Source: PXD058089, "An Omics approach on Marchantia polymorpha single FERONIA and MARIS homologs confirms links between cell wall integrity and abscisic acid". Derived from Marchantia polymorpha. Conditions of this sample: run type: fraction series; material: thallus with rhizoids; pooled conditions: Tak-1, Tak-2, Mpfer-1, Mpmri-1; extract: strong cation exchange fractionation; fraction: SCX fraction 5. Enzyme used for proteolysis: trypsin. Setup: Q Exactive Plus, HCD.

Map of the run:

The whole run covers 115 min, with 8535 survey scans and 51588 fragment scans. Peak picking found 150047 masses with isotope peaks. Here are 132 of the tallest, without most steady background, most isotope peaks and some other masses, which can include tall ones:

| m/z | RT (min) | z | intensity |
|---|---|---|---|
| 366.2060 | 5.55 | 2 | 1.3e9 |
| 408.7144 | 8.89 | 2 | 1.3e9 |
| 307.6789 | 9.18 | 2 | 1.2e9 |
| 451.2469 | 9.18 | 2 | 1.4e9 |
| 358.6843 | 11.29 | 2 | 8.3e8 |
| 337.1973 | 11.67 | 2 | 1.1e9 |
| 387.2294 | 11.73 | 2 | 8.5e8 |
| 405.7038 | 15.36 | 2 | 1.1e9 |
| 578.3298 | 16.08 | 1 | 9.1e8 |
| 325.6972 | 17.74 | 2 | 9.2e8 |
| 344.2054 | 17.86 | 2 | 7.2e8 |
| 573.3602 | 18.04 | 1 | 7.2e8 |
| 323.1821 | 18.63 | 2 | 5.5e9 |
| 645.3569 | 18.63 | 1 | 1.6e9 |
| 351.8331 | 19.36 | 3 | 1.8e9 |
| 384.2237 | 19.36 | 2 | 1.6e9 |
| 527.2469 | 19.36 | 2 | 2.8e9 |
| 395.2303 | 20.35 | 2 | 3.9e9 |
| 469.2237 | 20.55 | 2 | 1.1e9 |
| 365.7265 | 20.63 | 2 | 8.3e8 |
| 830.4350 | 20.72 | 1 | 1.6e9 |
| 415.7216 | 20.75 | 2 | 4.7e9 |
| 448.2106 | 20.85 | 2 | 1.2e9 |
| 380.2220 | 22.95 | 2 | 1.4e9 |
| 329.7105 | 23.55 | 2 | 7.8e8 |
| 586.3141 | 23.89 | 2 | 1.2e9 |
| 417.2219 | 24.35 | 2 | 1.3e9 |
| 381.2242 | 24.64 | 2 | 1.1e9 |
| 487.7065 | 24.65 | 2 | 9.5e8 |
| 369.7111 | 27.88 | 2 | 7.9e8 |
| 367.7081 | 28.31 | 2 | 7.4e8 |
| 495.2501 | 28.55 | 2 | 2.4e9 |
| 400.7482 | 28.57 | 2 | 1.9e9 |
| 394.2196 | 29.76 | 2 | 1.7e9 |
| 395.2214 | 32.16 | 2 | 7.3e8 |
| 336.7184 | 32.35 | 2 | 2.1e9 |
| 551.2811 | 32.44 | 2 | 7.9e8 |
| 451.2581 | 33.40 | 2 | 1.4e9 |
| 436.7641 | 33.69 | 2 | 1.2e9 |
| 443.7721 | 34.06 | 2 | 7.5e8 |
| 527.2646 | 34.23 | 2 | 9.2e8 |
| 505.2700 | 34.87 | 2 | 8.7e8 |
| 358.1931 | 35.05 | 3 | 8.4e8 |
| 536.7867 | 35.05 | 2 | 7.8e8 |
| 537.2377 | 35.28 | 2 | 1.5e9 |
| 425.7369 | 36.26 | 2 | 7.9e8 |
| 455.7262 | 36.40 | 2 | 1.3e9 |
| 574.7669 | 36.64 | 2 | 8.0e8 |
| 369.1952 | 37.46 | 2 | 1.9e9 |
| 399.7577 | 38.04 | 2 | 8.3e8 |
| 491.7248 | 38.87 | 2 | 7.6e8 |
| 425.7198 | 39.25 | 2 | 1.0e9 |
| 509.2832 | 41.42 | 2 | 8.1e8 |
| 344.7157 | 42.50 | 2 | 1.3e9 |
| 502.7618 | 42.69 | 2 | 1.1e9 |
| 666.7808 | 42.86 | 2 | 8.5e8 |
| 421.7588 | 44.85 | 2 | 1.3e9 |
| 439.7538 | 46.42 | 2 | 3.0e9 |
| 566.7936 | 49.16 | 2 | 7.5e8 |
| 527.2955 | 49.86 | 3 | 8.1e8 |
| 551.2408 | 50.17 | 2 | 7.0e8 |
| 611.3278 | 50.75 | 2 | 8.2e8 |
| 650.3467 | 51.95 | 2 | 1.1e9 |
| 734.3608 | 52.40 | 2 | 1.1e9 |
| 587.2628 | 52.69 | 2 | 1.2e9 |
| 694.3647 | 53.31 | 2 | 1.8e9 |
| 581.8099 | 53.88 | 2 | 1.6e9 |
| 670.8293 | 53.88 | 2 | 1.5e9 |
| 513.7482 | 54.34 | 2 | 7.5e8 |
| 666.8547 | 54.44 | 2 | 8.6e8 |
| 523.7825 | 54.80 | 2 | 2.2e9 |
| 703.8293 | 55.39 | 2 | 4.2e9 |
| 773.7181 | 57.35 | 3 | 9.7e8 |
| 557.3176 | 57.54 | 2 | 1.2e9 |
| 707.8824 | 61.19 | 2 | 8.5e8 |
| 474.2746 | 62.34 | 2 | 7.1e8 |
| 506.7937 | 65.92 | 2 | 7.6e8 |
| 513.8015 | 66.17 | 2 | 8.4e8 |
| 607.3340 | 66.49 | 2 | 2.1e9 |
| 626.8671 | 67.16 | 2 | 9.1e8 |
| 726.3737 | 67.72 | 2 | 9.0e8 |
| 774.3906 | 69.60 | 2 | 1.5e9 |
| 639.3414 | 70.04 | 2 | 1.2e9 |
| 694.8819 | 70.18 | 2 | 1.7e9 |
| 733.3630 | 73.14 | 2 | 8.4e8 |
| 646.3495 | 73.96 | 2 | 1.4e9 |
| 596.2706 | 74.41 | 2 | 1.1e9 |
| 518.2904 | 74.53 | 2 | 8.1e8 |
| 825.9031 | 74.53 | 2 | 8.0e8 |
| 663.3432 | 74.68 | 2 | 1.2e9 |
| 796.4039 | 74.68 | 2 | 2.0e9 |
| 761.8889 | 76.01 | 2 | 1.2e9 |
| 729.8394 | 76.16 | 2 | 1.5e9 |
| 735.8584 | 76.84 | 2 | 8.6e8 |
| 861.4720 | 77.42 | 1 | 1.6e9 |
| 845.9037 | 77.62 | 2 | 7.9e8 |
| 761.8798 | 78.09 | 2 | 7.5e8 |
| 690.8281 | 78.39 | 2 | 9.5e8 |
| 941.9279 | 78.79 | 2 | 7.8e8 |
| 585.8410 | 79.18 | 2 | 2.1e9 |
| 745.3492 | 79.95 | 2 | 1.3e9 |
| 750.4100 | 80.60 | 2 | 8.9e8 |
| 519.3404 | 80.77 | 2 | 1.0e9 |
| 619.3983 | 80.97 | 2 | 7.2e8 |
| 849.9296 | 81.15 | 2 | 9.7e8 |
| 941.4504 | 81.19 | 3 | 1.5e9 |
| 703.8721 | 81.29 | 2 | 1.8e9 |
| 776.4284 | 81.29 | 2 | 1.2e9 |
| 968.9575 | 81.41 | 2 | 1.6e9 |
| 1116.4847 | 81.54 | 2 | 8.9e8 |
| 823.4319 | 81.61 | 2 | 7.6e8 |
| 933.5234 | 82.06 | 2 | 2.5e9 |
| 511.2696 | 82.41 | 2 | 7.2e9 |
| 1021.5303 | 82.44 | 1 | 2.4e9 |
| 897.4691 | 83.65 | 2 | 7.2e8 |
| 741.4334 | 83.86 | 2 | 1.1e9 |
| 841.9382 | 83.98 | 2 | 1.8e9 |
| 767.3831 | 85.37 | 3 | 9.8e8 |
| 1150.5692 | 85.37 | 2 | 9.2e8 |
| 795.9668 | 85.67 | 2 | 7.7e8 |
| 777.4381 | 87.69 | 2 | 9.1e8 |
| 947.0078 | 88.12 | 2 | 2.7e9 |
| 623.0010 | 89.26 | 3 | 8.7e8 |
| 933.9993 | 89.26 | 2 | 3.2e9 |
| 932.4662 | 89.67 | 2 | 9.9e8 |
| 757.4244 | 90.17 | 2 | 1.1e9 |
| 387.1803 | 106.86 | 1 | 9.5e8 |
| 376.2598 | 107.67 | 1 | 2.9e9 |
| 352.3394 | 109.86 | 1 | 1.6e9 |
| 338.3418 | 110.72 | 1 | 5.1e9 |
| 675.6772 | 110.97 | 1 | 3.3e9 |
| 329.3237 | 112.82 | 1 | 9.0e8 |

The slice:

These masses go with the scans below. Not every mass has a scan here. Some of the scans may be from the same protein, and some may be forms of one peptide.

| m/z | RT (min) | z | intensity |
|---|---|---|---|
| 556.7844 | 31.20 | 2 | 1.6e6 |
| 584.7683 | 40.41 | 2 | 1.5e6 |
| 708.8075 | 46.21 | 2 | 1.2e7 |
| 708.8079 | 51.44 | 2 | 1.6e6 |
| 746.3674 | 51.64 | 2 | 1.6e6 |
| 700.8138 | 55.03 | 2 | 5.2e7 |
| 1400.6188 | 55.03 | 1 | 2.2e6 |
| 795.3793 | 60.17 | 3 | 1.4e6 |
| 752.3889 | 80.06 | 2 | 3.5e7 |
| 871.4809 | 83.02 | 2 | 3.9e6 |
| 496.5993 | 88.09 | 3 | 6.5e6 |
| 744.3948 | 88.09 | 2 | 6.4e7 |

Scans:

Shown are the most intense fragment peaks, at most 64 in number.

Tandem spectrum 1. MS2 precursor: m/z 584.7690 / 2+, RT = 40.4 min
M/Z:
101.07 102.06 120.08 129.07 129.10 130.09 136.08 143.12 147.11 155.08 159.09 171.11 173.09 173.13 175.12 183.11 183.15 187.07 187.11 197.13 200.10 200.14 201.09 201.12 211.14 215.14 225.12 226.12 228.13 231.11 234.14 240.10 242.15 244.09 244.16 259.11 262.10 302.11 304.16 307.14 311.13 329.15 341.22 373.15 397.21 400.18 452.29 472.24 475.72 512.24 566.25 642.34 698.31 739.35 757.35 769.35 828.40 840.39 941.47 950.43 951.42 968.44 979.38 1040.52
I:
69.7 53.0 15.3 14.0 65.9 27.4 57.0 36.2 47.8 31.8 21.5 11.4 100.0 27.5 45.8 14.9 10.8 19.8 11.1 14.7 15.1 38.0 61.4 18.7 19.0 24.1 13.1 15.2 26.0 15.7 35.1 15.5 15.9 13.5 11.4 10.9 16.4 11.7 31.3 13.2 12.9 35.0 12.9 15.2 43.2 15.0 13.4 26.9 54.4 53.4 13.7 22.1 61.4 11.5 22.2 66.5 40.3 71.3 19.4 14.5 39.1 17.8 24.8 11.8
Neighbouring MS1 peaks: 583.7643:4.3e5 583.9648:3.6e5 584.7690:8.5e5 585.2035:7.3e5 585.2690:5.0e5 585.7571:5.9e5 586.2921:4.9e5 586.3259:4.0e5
Peak identities: 147.11 -> y1, 234.14 -> y2, 397.21 -> y3, 512.24 -> y4, 698.31 -> y5, 769.35 -> y6, 840.39 -> y7, 968.44 -> y8, 201.09 -> b2, 329.15 -> b3, 400.18 -> b4, 129.10 -> y1-18, 130.09 -> y1-17, 950.43 -> y8-18, 951.42 -> y8-17, 475.72 -> y8-18^2, 311.13 -> b3-18, 173.09 -> a2, 200.10 -> int(QA), 302.11 -> int(WD), 373.15 -> int(AWD), 101.07 -> Imm-Q, 102.06 -> Imm-E, 136.08 -> Imm-Y, 159.09 -> Imm-W
Top candidate: AEQAAWDYSK (0.99)
Protein: NAD-dependent epimerase/dehydratase domain-containing protein (AXG93_815s1630, A0A176W0A0)

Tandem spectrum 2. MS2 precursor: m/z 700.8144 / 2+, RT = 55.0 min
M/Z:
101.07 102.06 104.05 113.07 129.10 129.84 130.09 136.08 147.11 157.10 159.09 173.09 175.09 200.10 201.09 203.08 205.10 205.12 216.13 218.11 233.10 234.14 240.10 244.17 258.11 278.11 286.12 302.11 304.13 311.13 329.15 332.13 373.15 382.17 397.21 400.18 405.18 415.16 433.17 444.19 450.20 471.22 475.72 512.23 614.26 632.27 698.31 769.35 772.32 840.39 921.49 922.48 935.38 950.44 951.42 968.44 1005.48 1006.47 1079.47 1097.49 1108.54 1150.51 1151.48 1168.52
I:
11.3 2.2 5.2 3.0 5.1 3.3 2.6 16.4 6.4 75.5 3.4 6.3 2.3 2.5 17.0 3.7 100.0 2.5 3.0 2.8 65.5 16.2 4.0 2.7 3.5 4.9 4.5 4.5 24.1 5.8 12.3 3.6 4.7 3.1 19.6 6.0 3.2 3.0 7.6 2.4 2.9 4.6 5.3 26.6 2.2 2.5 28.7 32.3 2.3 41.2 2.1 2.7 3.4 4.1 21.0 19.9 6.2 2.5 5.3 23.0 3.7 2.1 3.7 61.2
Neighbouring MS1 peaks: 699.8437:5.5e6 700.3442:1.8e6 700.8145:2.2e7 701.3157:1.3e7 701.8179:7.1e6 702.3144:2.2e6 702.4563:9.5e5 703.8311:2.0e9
Compared with scan 1, the neutral mass is about 232.09 Da heavier. Shared peaks include scan 1's y1, y2, y3, y4, y5, y6, y7 and y8. Moved by the same mass: that scan's b2 to 433.17 (b4 here), b4 to 632.27 (b6 here).
Peak identities: 147.11 -> y1, 234.14 -> y2, 397.21 -> y3, 512.23 -> y4, 698.31 -> y5, 769.35 -> y6, 840.39 -> y7, 968.44 -> y8, 1097.49 -> y9, 1168.52 -> y10, 233.10 -> b2, 304.13 -> b3, 433.17 -> b4, 632.27 -> b6, 129.10 -> y1-18, 130.09 -> y1-17, 216.13 -> y2-18, 950.44 -> y8-18, 951.42 -> y8-17, 475.72 -> y8-18^2, 1079.47 -> y9-18, 1150.51 -> y10-18, 286.12 -> b3-18, 415.16 -> b4-18, 614.26 -> b6-18, 205.10 -> a2, 405.18 -> a4, 173.09 -> int(AE-28), 175.09 -> int(MA-28), 200.10 -> int(QA), 201.09 -> int(AE), 203.08 -> int(MA), 240.10 -> int(EQ-18), 258.11 -> int(EQ), 302.11 -> int(WD), 311.13 -> int(AEQ-18), 329.15 -> int(AEQ), 332.13 -> int(MAE), 373.15 -> int(AWD), 400.18 -> int(AEQA), 444.19 -> int(AAWD), 101.07 -> Imm-Q, 102.06 -> Imm-E, 104.05 -> Imm-M, 136.08 -> Imm-Y, 159.09 -> Imm-W
Top candidate: TMAEQAAWDYSK (0.99)
Protein: NAD-dependent epimerase/dehydratase domain-containing protein (AXG93_815s1630, A0A176W0A0)

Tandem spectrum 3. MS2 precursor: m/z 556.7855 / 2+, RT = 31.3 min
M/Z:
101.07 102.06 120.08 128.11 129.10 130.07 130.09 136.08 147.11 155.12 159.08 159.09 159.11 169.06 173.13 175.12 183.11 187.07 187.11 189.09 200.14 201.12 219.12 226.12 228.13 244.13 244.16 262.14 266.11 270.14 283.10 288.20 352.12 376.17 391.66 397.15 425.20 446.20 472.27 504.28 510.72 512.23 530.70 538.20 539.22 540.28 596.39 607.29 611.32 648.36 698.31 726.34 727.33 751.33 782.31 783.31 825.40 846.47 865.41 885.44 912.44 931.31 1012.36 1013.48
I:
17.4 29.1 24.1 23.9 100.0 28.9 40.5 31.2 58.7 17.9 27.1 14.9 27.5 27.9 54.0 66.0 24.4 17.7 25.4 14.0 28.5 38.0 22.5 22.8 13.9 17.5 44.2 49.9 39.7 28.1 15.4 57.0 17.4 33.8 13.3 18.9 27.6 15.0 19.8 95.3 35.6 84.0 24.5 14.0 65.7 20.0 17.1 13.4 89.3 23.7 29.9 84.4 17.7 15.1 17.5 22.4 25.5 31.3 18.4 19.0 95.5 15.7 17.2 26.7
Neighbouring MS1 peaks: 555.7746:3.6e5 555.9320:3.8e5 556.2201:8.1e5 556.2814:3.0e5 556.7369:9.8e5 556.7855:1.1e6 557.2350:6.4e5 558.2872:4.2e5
Peak identities: 175.12 -> y1, 540.28 -> y4, 611.32 -> y5, 726.34 -> y6, 825.40 -> y7, 912.44 -> y8, 1013.48 -> y9, 201.12 -> b2, 183.11 -> b2-18, 270.14 -> b3-18, 173.13 -> a2, 136.08 -> Imm-Y
Top candidate: VTSVDATYTR (0.98)
Protein: 1-phosphatidylinositol 4-kinase (AXG93_4586s1020, A0A176WFK7)

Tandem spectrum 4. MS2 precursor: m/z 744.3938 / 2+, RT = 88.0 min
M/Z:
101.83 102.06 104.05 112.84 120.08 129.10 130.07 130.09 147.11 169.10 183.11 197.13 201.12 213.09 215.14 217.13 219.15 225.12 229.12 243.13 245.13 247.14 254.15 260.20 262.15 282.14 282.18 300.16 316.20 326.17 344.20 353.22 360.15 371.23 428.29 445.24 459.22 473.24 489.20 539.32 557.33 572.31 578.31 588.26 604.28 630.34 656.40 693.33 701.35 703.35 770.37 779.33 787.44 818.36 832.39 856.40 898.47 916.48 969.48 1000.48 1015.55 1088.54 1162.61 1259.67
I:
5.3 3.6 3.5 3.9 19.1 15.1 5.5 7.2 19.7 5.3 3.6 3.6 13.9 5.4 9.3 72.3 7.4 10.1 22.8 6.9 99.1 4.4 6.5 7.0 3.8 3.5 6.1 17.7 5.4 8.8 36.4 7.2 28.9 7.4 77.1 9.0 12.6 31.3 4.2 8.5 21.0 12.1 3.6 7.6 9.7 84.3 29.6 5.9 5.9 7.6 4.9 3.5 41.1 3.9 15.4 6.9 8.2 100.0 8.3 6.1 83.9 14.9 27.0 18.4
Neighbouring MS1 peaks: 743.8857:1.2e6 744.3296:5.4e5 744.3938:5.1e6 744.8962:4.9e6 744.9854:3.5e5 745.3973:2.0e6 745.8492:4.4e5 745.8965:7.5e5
Peak identities: 147.11 -> y1, 260.20 -> y2, 428.29 -> y4, 557.33 -> y5, 656.40 -> y6, 787.44 -> y7, 916.48 -> y8, 1015.55 -> y9, 1162.61 -> y10, 1259.67 -> y11, 630.34 -> y11^2, 229.12 -> b2, 326.17 -> b3, 473.24 -> b4, 572.31 -> b5, 701.35 -> b6, 832.39 -> b7, 129.10 -> y1-18, 130.09 -> y1-17, 539.32 -> y5-18, 898.47 -> y8-18, 201.12 -> a2, 445.24 -> a4, 169.10 -> int(PA), 213.09 -> int(DP), 217.13 -> int(PF-28), 219.15 -> int(FV-28), 245.13 -> int(PF), 247.14 -> int(FV), 282.18 -> int(PAI), 344.20 -> int(PFV), 360.15 -> int(DPF), 459.22 -> int(DPFV), 489.20 -> int(EMVE), 604.28 -> int(PFVEM), 703.35 -> int(PFVEMV), 102.06 -> Imm-E, 104.05 -> Imm-M, 120.08 -> Imm-F
Top candidate: IDPFVEMVEPAIK (0.99)
Protein: NAD-dependent epimerase/dehydratase domain-containing protein (AXG93_815s1630, A0A176W0A0)

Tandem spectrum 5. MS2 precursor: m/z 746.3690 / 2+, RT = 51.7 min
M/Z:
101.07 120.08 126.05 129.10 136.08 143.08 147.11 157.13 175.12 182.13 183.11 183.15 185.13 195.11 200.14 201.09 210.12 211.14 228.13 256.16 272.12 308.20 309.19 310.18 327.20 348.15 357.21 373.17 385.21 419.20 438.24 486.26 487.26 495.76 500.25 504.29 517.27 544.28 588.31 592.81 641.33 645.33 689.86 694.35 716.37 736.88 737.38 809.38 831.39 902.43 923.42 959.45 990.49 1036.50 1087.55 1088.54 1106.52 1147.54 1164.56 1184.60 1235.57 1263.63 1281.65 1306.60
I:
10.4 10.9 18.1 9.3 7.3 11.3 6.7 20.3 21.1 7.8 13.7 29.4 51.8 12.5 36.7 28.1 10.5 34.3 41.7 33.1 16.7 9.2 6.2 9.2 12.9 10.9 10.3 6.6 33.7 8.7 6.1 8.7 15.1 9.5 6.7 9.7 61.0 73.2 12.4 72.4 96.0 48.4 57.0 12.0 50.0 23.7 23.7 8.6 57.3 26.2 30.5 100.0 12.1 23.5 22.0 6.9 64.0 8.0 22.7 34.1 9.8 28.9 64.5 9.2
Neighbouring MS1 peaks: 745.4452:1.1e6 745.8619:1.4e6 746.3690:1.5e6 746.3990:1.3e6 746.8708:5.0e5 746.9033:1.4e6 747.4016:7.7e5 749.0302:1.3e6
Peak identities: 175.12 -> y1, 517.27 -> y5, 588.31 -> y6, 645.33 -> y7, 716.37 -> y8, 831.39 -> y9, 902.43 -> y10, 959.45 -> y11, 1106.52 -> y12, 1235.57 -> y13, 1306.60 -> y14, 185.13 -> b2, 256.16 -> b3, 385.21 -> b4, 500.25 -> y5-17, 157.13 -> a2, 357.21 -> a4, 272.12 -> int(AAE), 348.15 -> int(AEF), 120.08 -> Imm-F
Top candidate: LAAEFGADAGAPASSR isolated at M+1 (0.99)
Protein: 1-phosphatidylinositol 4-kinase (AXG93_4586s1020, A0A176WFK7)

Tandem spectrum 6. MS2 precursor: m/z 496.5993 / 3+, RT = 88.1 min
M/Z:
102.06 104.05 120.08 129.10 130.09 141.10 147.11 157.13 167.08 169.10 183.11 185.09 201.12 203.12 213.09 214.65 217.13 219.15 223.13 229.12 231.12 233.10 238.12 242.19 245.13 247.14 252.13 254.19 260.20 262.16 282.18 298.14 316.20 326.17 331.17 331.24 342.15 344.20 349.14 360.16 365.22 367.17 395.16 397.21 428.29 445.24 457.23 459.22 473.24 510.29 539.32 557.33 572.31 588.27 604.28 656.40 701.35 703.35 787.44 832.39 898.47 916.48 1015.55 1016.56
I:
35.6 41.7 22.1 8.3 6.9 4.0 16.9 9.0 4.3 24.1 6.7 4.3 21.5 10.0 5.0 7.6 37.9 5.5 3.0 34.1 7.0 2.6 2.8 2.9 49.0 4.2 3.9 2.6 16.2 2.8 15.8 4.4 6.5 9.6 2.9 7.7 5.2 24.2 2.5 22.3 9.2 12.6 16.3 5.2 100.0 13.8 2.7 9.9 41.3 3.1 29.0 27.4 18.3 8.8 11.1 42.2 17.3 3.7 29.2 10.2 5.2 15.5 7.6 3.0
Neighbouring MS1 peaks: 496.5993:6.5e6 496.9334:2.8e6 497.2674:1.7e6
The same neutral mass as scan 4, in a different charge state and at about the same time. The peaks in common include that scan's y1, y2, y4, y5, y6, y7, y8 and y9.
Peak identities: 147.11 -> y1, 260.20 -> y2, 331.24 -> y3, 428.29 -> y4, 214.65 -> y4^2, 557.33 -> y5, 656.40 -> y6, 787.44 -> y7, 916.48 -> y8, 1015.55 -> y9, 229.12 -> b2, 326.17 -> b3, 473.24 -> b4, 572.31 -> b5, 701.35 -> b6, 832.39 -> b7, 129.10 -> y1-18, 130.09 -> y1-17, 242.19 -> y2-18, 539.32 -> y5-18, 898.47 -> y8-18, 201.12 -> a2, 445.24 -> a4, 141.10 -> int(PA-28), 169.10 -> int(PA), 185.09 -> int(DP-28), 203.12 -> int(MV-28), 213.09 -> int(DP), 217.13 -> int(PF-28), 219.15 -> int(FV-28), 231.12 -> int(MV), 245.13 -> int(PF), 247.14 -> int(FV), 282.18 -> int(PAI), 298.14 -> int(EPA), 344.20 -> int(PFV), 360.16 -> int(DPF), 397.21 -> int(VEPA), 459.22 -> int(DPFV), 604.28 -> int(PFVEM), 703.35 -> int(PFVEMV), 102.06 -> Imm-E, 104.05 -> Imm-M, 120.08 -> Imm-F
Top candidate: IDPFVEMVEPAIK (0.99)
Protein: NAD-dependent epimerase/dehydratase domain-containing protein (AXG93_815s1630, A0A176W0A0)

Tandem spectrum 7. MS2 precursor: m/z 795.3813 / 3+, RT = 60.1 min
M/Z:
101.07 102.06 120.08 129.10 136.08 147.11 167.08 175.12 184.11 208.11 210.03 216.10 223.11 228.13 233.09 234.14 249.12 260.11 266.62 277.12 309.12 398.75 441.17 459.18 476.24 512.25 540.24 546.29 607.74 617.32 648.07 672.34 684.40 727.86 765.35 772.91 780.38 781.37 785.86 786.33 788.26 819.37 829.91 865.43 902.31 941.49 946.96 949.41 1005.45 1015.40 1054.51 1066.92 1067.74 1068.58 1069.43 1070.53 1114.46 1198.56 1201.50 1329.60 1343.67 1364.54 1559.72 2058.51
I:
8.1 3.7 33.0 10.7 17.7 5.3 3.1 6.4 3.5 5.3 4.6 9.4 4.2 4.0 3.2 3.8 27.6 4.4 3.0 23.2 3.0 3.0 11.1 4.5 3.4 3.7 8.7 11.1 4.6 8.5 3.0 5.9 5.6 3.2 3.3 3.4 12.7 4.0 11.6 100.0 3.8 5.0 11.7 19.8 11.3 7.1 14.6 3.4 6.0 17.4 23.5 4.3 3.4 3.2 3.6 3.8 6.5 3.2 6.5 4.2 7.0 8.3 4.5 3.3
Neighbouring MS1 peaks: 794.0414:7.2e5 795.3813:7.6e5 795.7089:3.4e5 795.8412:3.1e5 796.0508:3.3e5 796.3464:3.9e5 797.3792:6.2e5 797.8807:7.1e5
Peak identities: 147.11 -> y1, 234.14 -> y2, 546.29 -> y5, 617.32 -> y6, 819.37 -> y8, 1005.45 -> y10, 1343.67 -> y13, 672.34 -> y13^2, 1559.72 -> y15, 780.38 -> y15^2, 829.91 -> y16^2, 865.43 -> y17^2, 946.96 -> y18^2, 1054.51 -> y20^2, 277.12 -> b2, 129.10 -> y1-18, 727.86 -> y14-18^2, 249.12 -> a2, 216.10 -> int(SQ), 101.07 -> Imm-Q, 102.06 -> Imm-E, 120.08 -> Imm-F, 136.08 -> Imm-Y
Top candidate: FESQYAVSEPLKADSDAPTNSK (0.99)
Protein: Uncharacterized protein (AXG93_1630s1220, A0A176VRB9)

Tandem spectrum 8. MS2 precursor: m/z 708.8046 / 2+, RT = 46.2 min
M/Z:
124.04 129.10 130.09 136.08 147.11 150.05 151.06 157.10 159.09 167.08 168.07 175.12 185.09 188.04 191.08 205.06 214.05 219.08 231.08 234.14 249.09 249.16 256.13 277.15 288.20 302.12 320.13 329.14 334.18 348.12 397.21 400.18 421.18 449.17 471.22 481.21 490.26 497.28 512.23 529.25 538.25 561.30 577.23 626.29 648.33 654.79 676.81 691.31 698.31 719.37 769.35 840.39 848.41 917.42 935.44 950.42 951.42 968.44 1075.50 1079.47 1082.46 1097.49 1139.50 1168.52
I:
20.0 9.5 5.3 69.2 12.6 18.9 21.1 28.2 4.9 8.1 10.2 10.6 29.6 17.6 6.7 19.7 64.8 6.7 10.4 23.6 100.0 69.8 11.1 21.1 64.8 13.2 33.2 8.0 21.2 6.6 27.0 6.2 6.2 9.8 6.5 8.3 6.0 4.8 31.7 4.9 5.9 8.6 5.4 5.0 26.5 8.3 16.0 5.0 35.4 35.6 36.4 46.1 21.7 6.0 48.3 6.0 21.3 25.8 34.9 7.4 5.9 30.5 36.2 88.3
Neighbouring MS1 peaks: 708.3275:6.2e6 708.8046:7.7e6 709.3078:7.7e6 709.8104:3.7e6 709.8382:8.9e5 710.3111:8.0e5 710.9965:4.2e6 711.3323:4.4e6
Against scan 2, this peptide measures about 15.98 Da heavier. The peaks in common include scan 2's y3, y4, y5, y6, y7, y8, y9 and y10.
Peak identities: 147.11 -> y1, 234.14 -> y2, 397.21 -> y3, 512.23 -> y4, 698.31 -> y5, 769.35 -> y6, 840.39 -> y7, 968.44 -> y8, 1097.49 -> y9, 1168.52 -> y10, 249.09 -> b2, 320.13 -> b3, 449.17 -> b4, 577.23 -> b5, 129.10 -> y1-18, 130.09 -> y1-17, 951.42 -> y8-17, 185.09 -> b2-64, 231.08 -> b2-18, 256.13 -> b3-64, 302.12 -> b3-18, 421.18 -> a4, 676.81 -> precursor-64^2, 191.08 -> int(M[Oxidation]A-28), 219.08 -> int(M[Oxidation]A), 329.14 -> int(AEQ), 348.12 -> int(M[Oxidation]AE), 400.18 -> int(AEQA), 136.08 -> Imm-Y, 159.09 -> Imm-W
Top candidate: TM[Oxidation]AEQAAWDYSK (0.90)
Protein: NAD-dependent epimerase/dehydratase domain-containing protein (AXG93_815s1630, A0A176W0A0)
Further peaks fit a co-eluting peptide: YLGM[Oxidation]SEASASDIR (2+), giving 175.12 -> y1, 277.15 -> b2, 288.20 -> y2, 334.18 -> b3, 481.21 -> b4, 490.26 -> y4, 561.30 -> y5, 648.33 -> y6, 719.37 -> y7, 848.41 -> y8, 935.44 -> y9, 1139.50 -> y11

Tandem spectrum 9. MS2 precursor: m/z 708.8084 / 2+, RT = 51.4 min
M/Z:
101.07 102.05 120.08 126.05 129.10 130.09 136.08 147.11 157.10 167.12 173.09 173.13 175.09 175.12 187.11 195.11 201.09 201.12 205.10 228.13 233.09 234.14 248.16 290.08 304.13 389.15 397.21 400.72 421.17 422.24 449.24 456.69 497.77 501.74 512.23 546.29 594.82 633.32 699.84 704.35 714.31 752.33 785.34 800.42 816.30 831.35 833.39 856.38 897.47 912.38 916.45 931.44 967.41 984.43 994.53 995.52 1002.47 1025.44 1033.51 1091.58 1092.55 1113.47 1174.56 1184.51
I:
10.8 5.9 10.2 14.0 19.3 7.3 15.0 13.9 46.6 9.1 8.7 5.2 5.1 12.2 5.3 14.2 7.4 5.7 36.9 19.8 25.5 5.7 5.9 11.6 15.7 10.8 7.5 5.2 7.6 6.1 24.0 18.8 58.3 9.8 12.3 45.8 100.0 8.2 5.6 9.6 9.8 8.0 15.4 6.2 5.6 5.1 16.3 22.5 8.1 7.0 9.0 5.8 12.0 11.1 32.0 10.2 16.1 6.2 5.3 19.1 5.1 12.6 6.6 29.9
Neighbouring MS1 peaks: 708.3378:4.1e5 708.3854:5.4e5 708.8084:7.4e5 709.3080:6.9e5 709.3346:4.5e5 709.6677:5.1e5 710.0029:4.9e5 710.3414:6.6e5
Same precursor as scan 8, but 5 min later. A modification may sit on another residue here, which would move the fragments between the two sites. Shared peaks include that scan's y1, y2, y3 and y4.
Peak identities: 147.11 -> y1, 234.14 -> y2, 397.21 -> y3, 512.23 -> y4, 714.31 -> y5, 785.34 -> y6, 856.38 -> y7, 984.43 -> y8, 1184.51 -> y10, 233.09 -> b2, 304.13 -> b3, 129.10 -> y1-18, 130.09 -> y1-17, 967.41 -> y8-17, 205.10 -> a2, 389.15 -> int(AW[Oxidation]D), 101.07 -> Imm-Q, 102.05 -> Imm-E, 136.08 -> Imm-Y
Top candidate: TMAEQAAW[Oxidation]DYSK (0.90)
Protein: NAD-dependent epimerase/dehydratase domain-containing protein (AXG93_815s1630, A0A176W0A0)

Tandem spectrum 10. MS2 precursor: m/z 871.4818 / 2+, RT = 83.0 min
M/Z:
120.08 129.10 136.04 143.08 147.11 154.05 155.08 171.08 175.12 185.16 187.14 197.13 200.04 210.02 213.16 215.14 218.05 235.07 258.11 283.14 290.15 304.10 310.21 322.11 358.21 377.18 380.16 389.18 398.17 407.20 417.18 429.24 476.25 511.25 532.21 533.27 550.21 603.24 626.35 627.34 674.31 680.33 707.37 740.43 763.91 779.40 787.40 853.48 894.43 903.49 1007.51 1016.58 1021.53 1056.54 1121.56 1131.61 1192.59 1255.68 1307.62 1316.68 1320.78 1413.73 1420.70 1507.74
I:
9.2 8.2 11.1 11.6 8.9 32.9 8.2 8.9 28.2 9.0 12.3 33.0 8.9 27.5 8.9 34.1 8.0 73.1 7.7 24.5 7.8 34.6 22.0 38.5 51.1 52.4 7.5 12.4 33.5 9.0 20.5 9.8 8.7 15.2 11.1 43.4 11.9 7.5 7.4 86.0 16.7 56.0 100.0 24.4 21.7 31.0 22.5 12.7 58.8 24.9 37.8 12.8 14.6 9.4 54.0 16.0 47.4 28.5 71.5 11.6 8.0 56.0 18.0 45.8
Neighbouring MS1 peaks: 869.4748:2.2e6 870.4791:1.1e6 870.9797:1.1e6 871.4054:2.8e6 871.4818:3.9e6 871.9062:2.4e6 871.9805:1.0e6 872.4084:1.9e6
Peak identities: 147.11 -> y1, 358.21 -> y3, 429.24 -> y4, 627.34 -> y6, 740.43 -> y7, 903.49 -> y8, 1016.58 -> y9, 1131.61 -> y10, 1316.68 -> y12, 1413.73 -> y13, 707.37 -> y13^2, 763.91 -> y14^2, 215.14 -> b2, 129.10 -> y1-18, 197.13 -> b2-18, 310.21 -> b3-18, 187.14 -> a2, 283.14 -> int(PGQ), 398.17 -> int(PGQD), 511.25 -> int(PGQDL), 674.31 -> int(PGQDLY)
Top candidate: ITIPGQDLYLPTAPNK isolated at M+1 (0.99)
Protein: 1-phosphatidylinositol 4-kinase (AXG93_4586s1020, A0A176WFK7)

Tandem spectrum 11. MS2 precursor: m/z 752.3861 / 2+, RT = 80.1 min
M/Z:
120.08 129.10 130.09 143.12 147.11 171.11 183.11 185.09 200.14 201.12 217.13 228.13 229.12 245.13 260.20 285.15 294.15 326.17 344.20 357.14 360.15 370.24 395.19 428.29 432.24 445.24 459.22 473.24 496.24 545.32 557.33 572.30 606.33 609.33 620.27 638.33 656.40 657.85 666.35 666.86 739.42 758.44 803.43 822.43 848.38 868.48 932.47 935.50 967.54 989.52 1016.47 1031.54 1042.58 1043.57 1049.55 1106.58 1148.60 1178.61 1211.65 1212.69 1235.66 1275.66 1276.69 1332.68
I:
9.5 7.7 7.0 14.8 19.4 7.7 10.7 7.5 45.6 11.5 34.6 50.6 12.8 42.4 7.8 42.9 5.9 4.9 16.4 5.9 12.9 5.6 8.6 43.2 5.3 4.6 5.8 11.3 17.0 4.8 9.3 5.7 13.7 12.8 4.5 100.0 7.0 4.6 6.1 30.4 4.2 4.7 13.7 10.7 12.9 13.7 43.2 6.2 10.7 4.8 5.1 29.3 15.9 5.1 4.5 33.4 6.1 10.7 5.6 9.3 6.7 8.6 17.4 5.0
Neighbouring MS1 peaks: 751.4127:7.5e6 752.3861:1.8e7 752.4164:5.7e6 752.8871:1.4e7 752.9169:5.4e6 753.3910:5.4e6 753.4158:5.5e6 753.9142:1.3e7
Relative to scan 6, this peptide measures about 15.98 Da heavier. Shared peaks include that scan's b3, b4, b5, y1, y2, y4, y5 and y6. Shifted by that mass: scan 6's b7 to 848.38, y7 to 803.43, y8 to 932.47, y9 to 1031.54.
Peak identities: 147.11 -> y1, 260.20 -> y2, 428.29 -> y4, 557.33 -> y5, 656.40 -> y6, 803.43 -> y7, 932.47 -> y8, 1031.54 -> y9, 1178.61 -> y10, 1275.66 -> y11, 638.33 -> y11^2, 229.12 -> b2, 326.17 -> b3, 473.24 -> b4, 572.30 -> b5, 848.38 -> b7, 129.10 -> y1-18, 130.09 -> y1-17, 868.48 -> y8-64, 967.54 -> y9-64, 606.33 -> y11-64^2, 201.12 -> a2, 445.24 -> a4, 344.20 -> int(PFV), 360.15 -> int(DPF), 459.22 -> int(DPFV), 620.27 -> int(PFVEM[Oxidation]), 120.08 -> Imm-F
Top candidate: IDPFVEM[Oxidation]VEPAIK (0.90)
Protein: NAD-dependent epimerase/dehydratase domain-containing protein (AXG93_815s1630, A0A176W0A0)

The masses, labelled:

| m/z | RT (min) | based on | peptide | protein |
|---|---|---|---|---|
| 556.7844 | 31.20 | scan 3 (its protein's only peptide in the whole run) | VTSVDATYTR | 1-phosphatidylinositol 4-kinase (A0A176WFK7) (rests on one peptide) |
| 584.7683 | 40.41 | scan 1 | AEQAAWDYSK | NAD-dependent epimerase/dehydratase domain-containing protein (A0A176W0A0) |
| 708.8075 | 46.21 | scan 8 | TM[Oxidation]AEQAAWDYSK | NAD-dependent epimerase/dehydratase domain-containing protein (A0A176W0A0) |
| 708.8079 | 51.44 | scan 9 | TMAEQAAW[Oxidation]DYSK | NAD-dependent epimerase/dehydratase domain-containing protein (A0A176W0A0) |
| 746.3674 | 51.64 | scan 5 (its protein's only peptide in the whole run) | LAAEFGADAGAPASSR isolated at M+1 | 1-phosphatidylinositol 4-kinase (A0A176WFK7) (rests on one peptide) |
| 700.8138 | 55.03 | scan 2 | TMAEQAAWDYSK | NAD-dependent epimerase/dehydratase domain-containing protein (A0A176W0A0) |
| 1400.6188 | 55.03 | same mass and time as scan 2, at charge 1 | TMAEQAAWDYSK | NAD-dependent epimerase/dehydratase domain-containing protein (A0A176W0A0) |
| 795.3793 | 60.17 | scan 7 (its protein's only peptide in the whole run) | FESQYAVSEPLKADSDAPTNSK | Uncharacterized protein (A0A176VRB9) (rests on one peptide) |
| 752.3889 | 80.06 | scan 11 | IDPFVEM[Oxidation]VEPAIK | NAD-dependent epimerase/dehydratase domain-containing protein (A0A176W0A0) |
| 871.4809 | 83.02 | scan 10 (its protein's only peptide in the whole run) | ITIPGQDLYLPTAPNK isolated at M+1 | 1-phosphatidylinositol 4-kinase (A0A176WFK7) (rests on one peptide) |
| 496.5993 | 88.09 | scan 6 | IDPFVEMVEPAIK | NAD-dependent epimerase/dehydratase domain-containing protein (A0A176W0A0) |
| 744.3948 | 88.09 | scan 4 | IDPFVEMVEPAIK | NAD-dependent epimerase/dehydratase domain-containing protein (A0A176W0A0) |

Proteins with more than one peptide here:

- Scans 1, 2, 4, 6, 8, 9 and 11: 3 peptides of NAD-dependent epimerase/dehydratase domain-containing protein (AXG93_815s1630, A0A176W0A0). These scans cover residues 99-111 and 172-183 of its 327 residues.
- Scans 3, 5 and 10: 3 peptides of 1-phosphatidylinositol 4-kinase (AXG93_4586s1020, A0A176WFK7). These scans cover residues 614-623, 980-995 and 1729-1744 of its 2045 residues.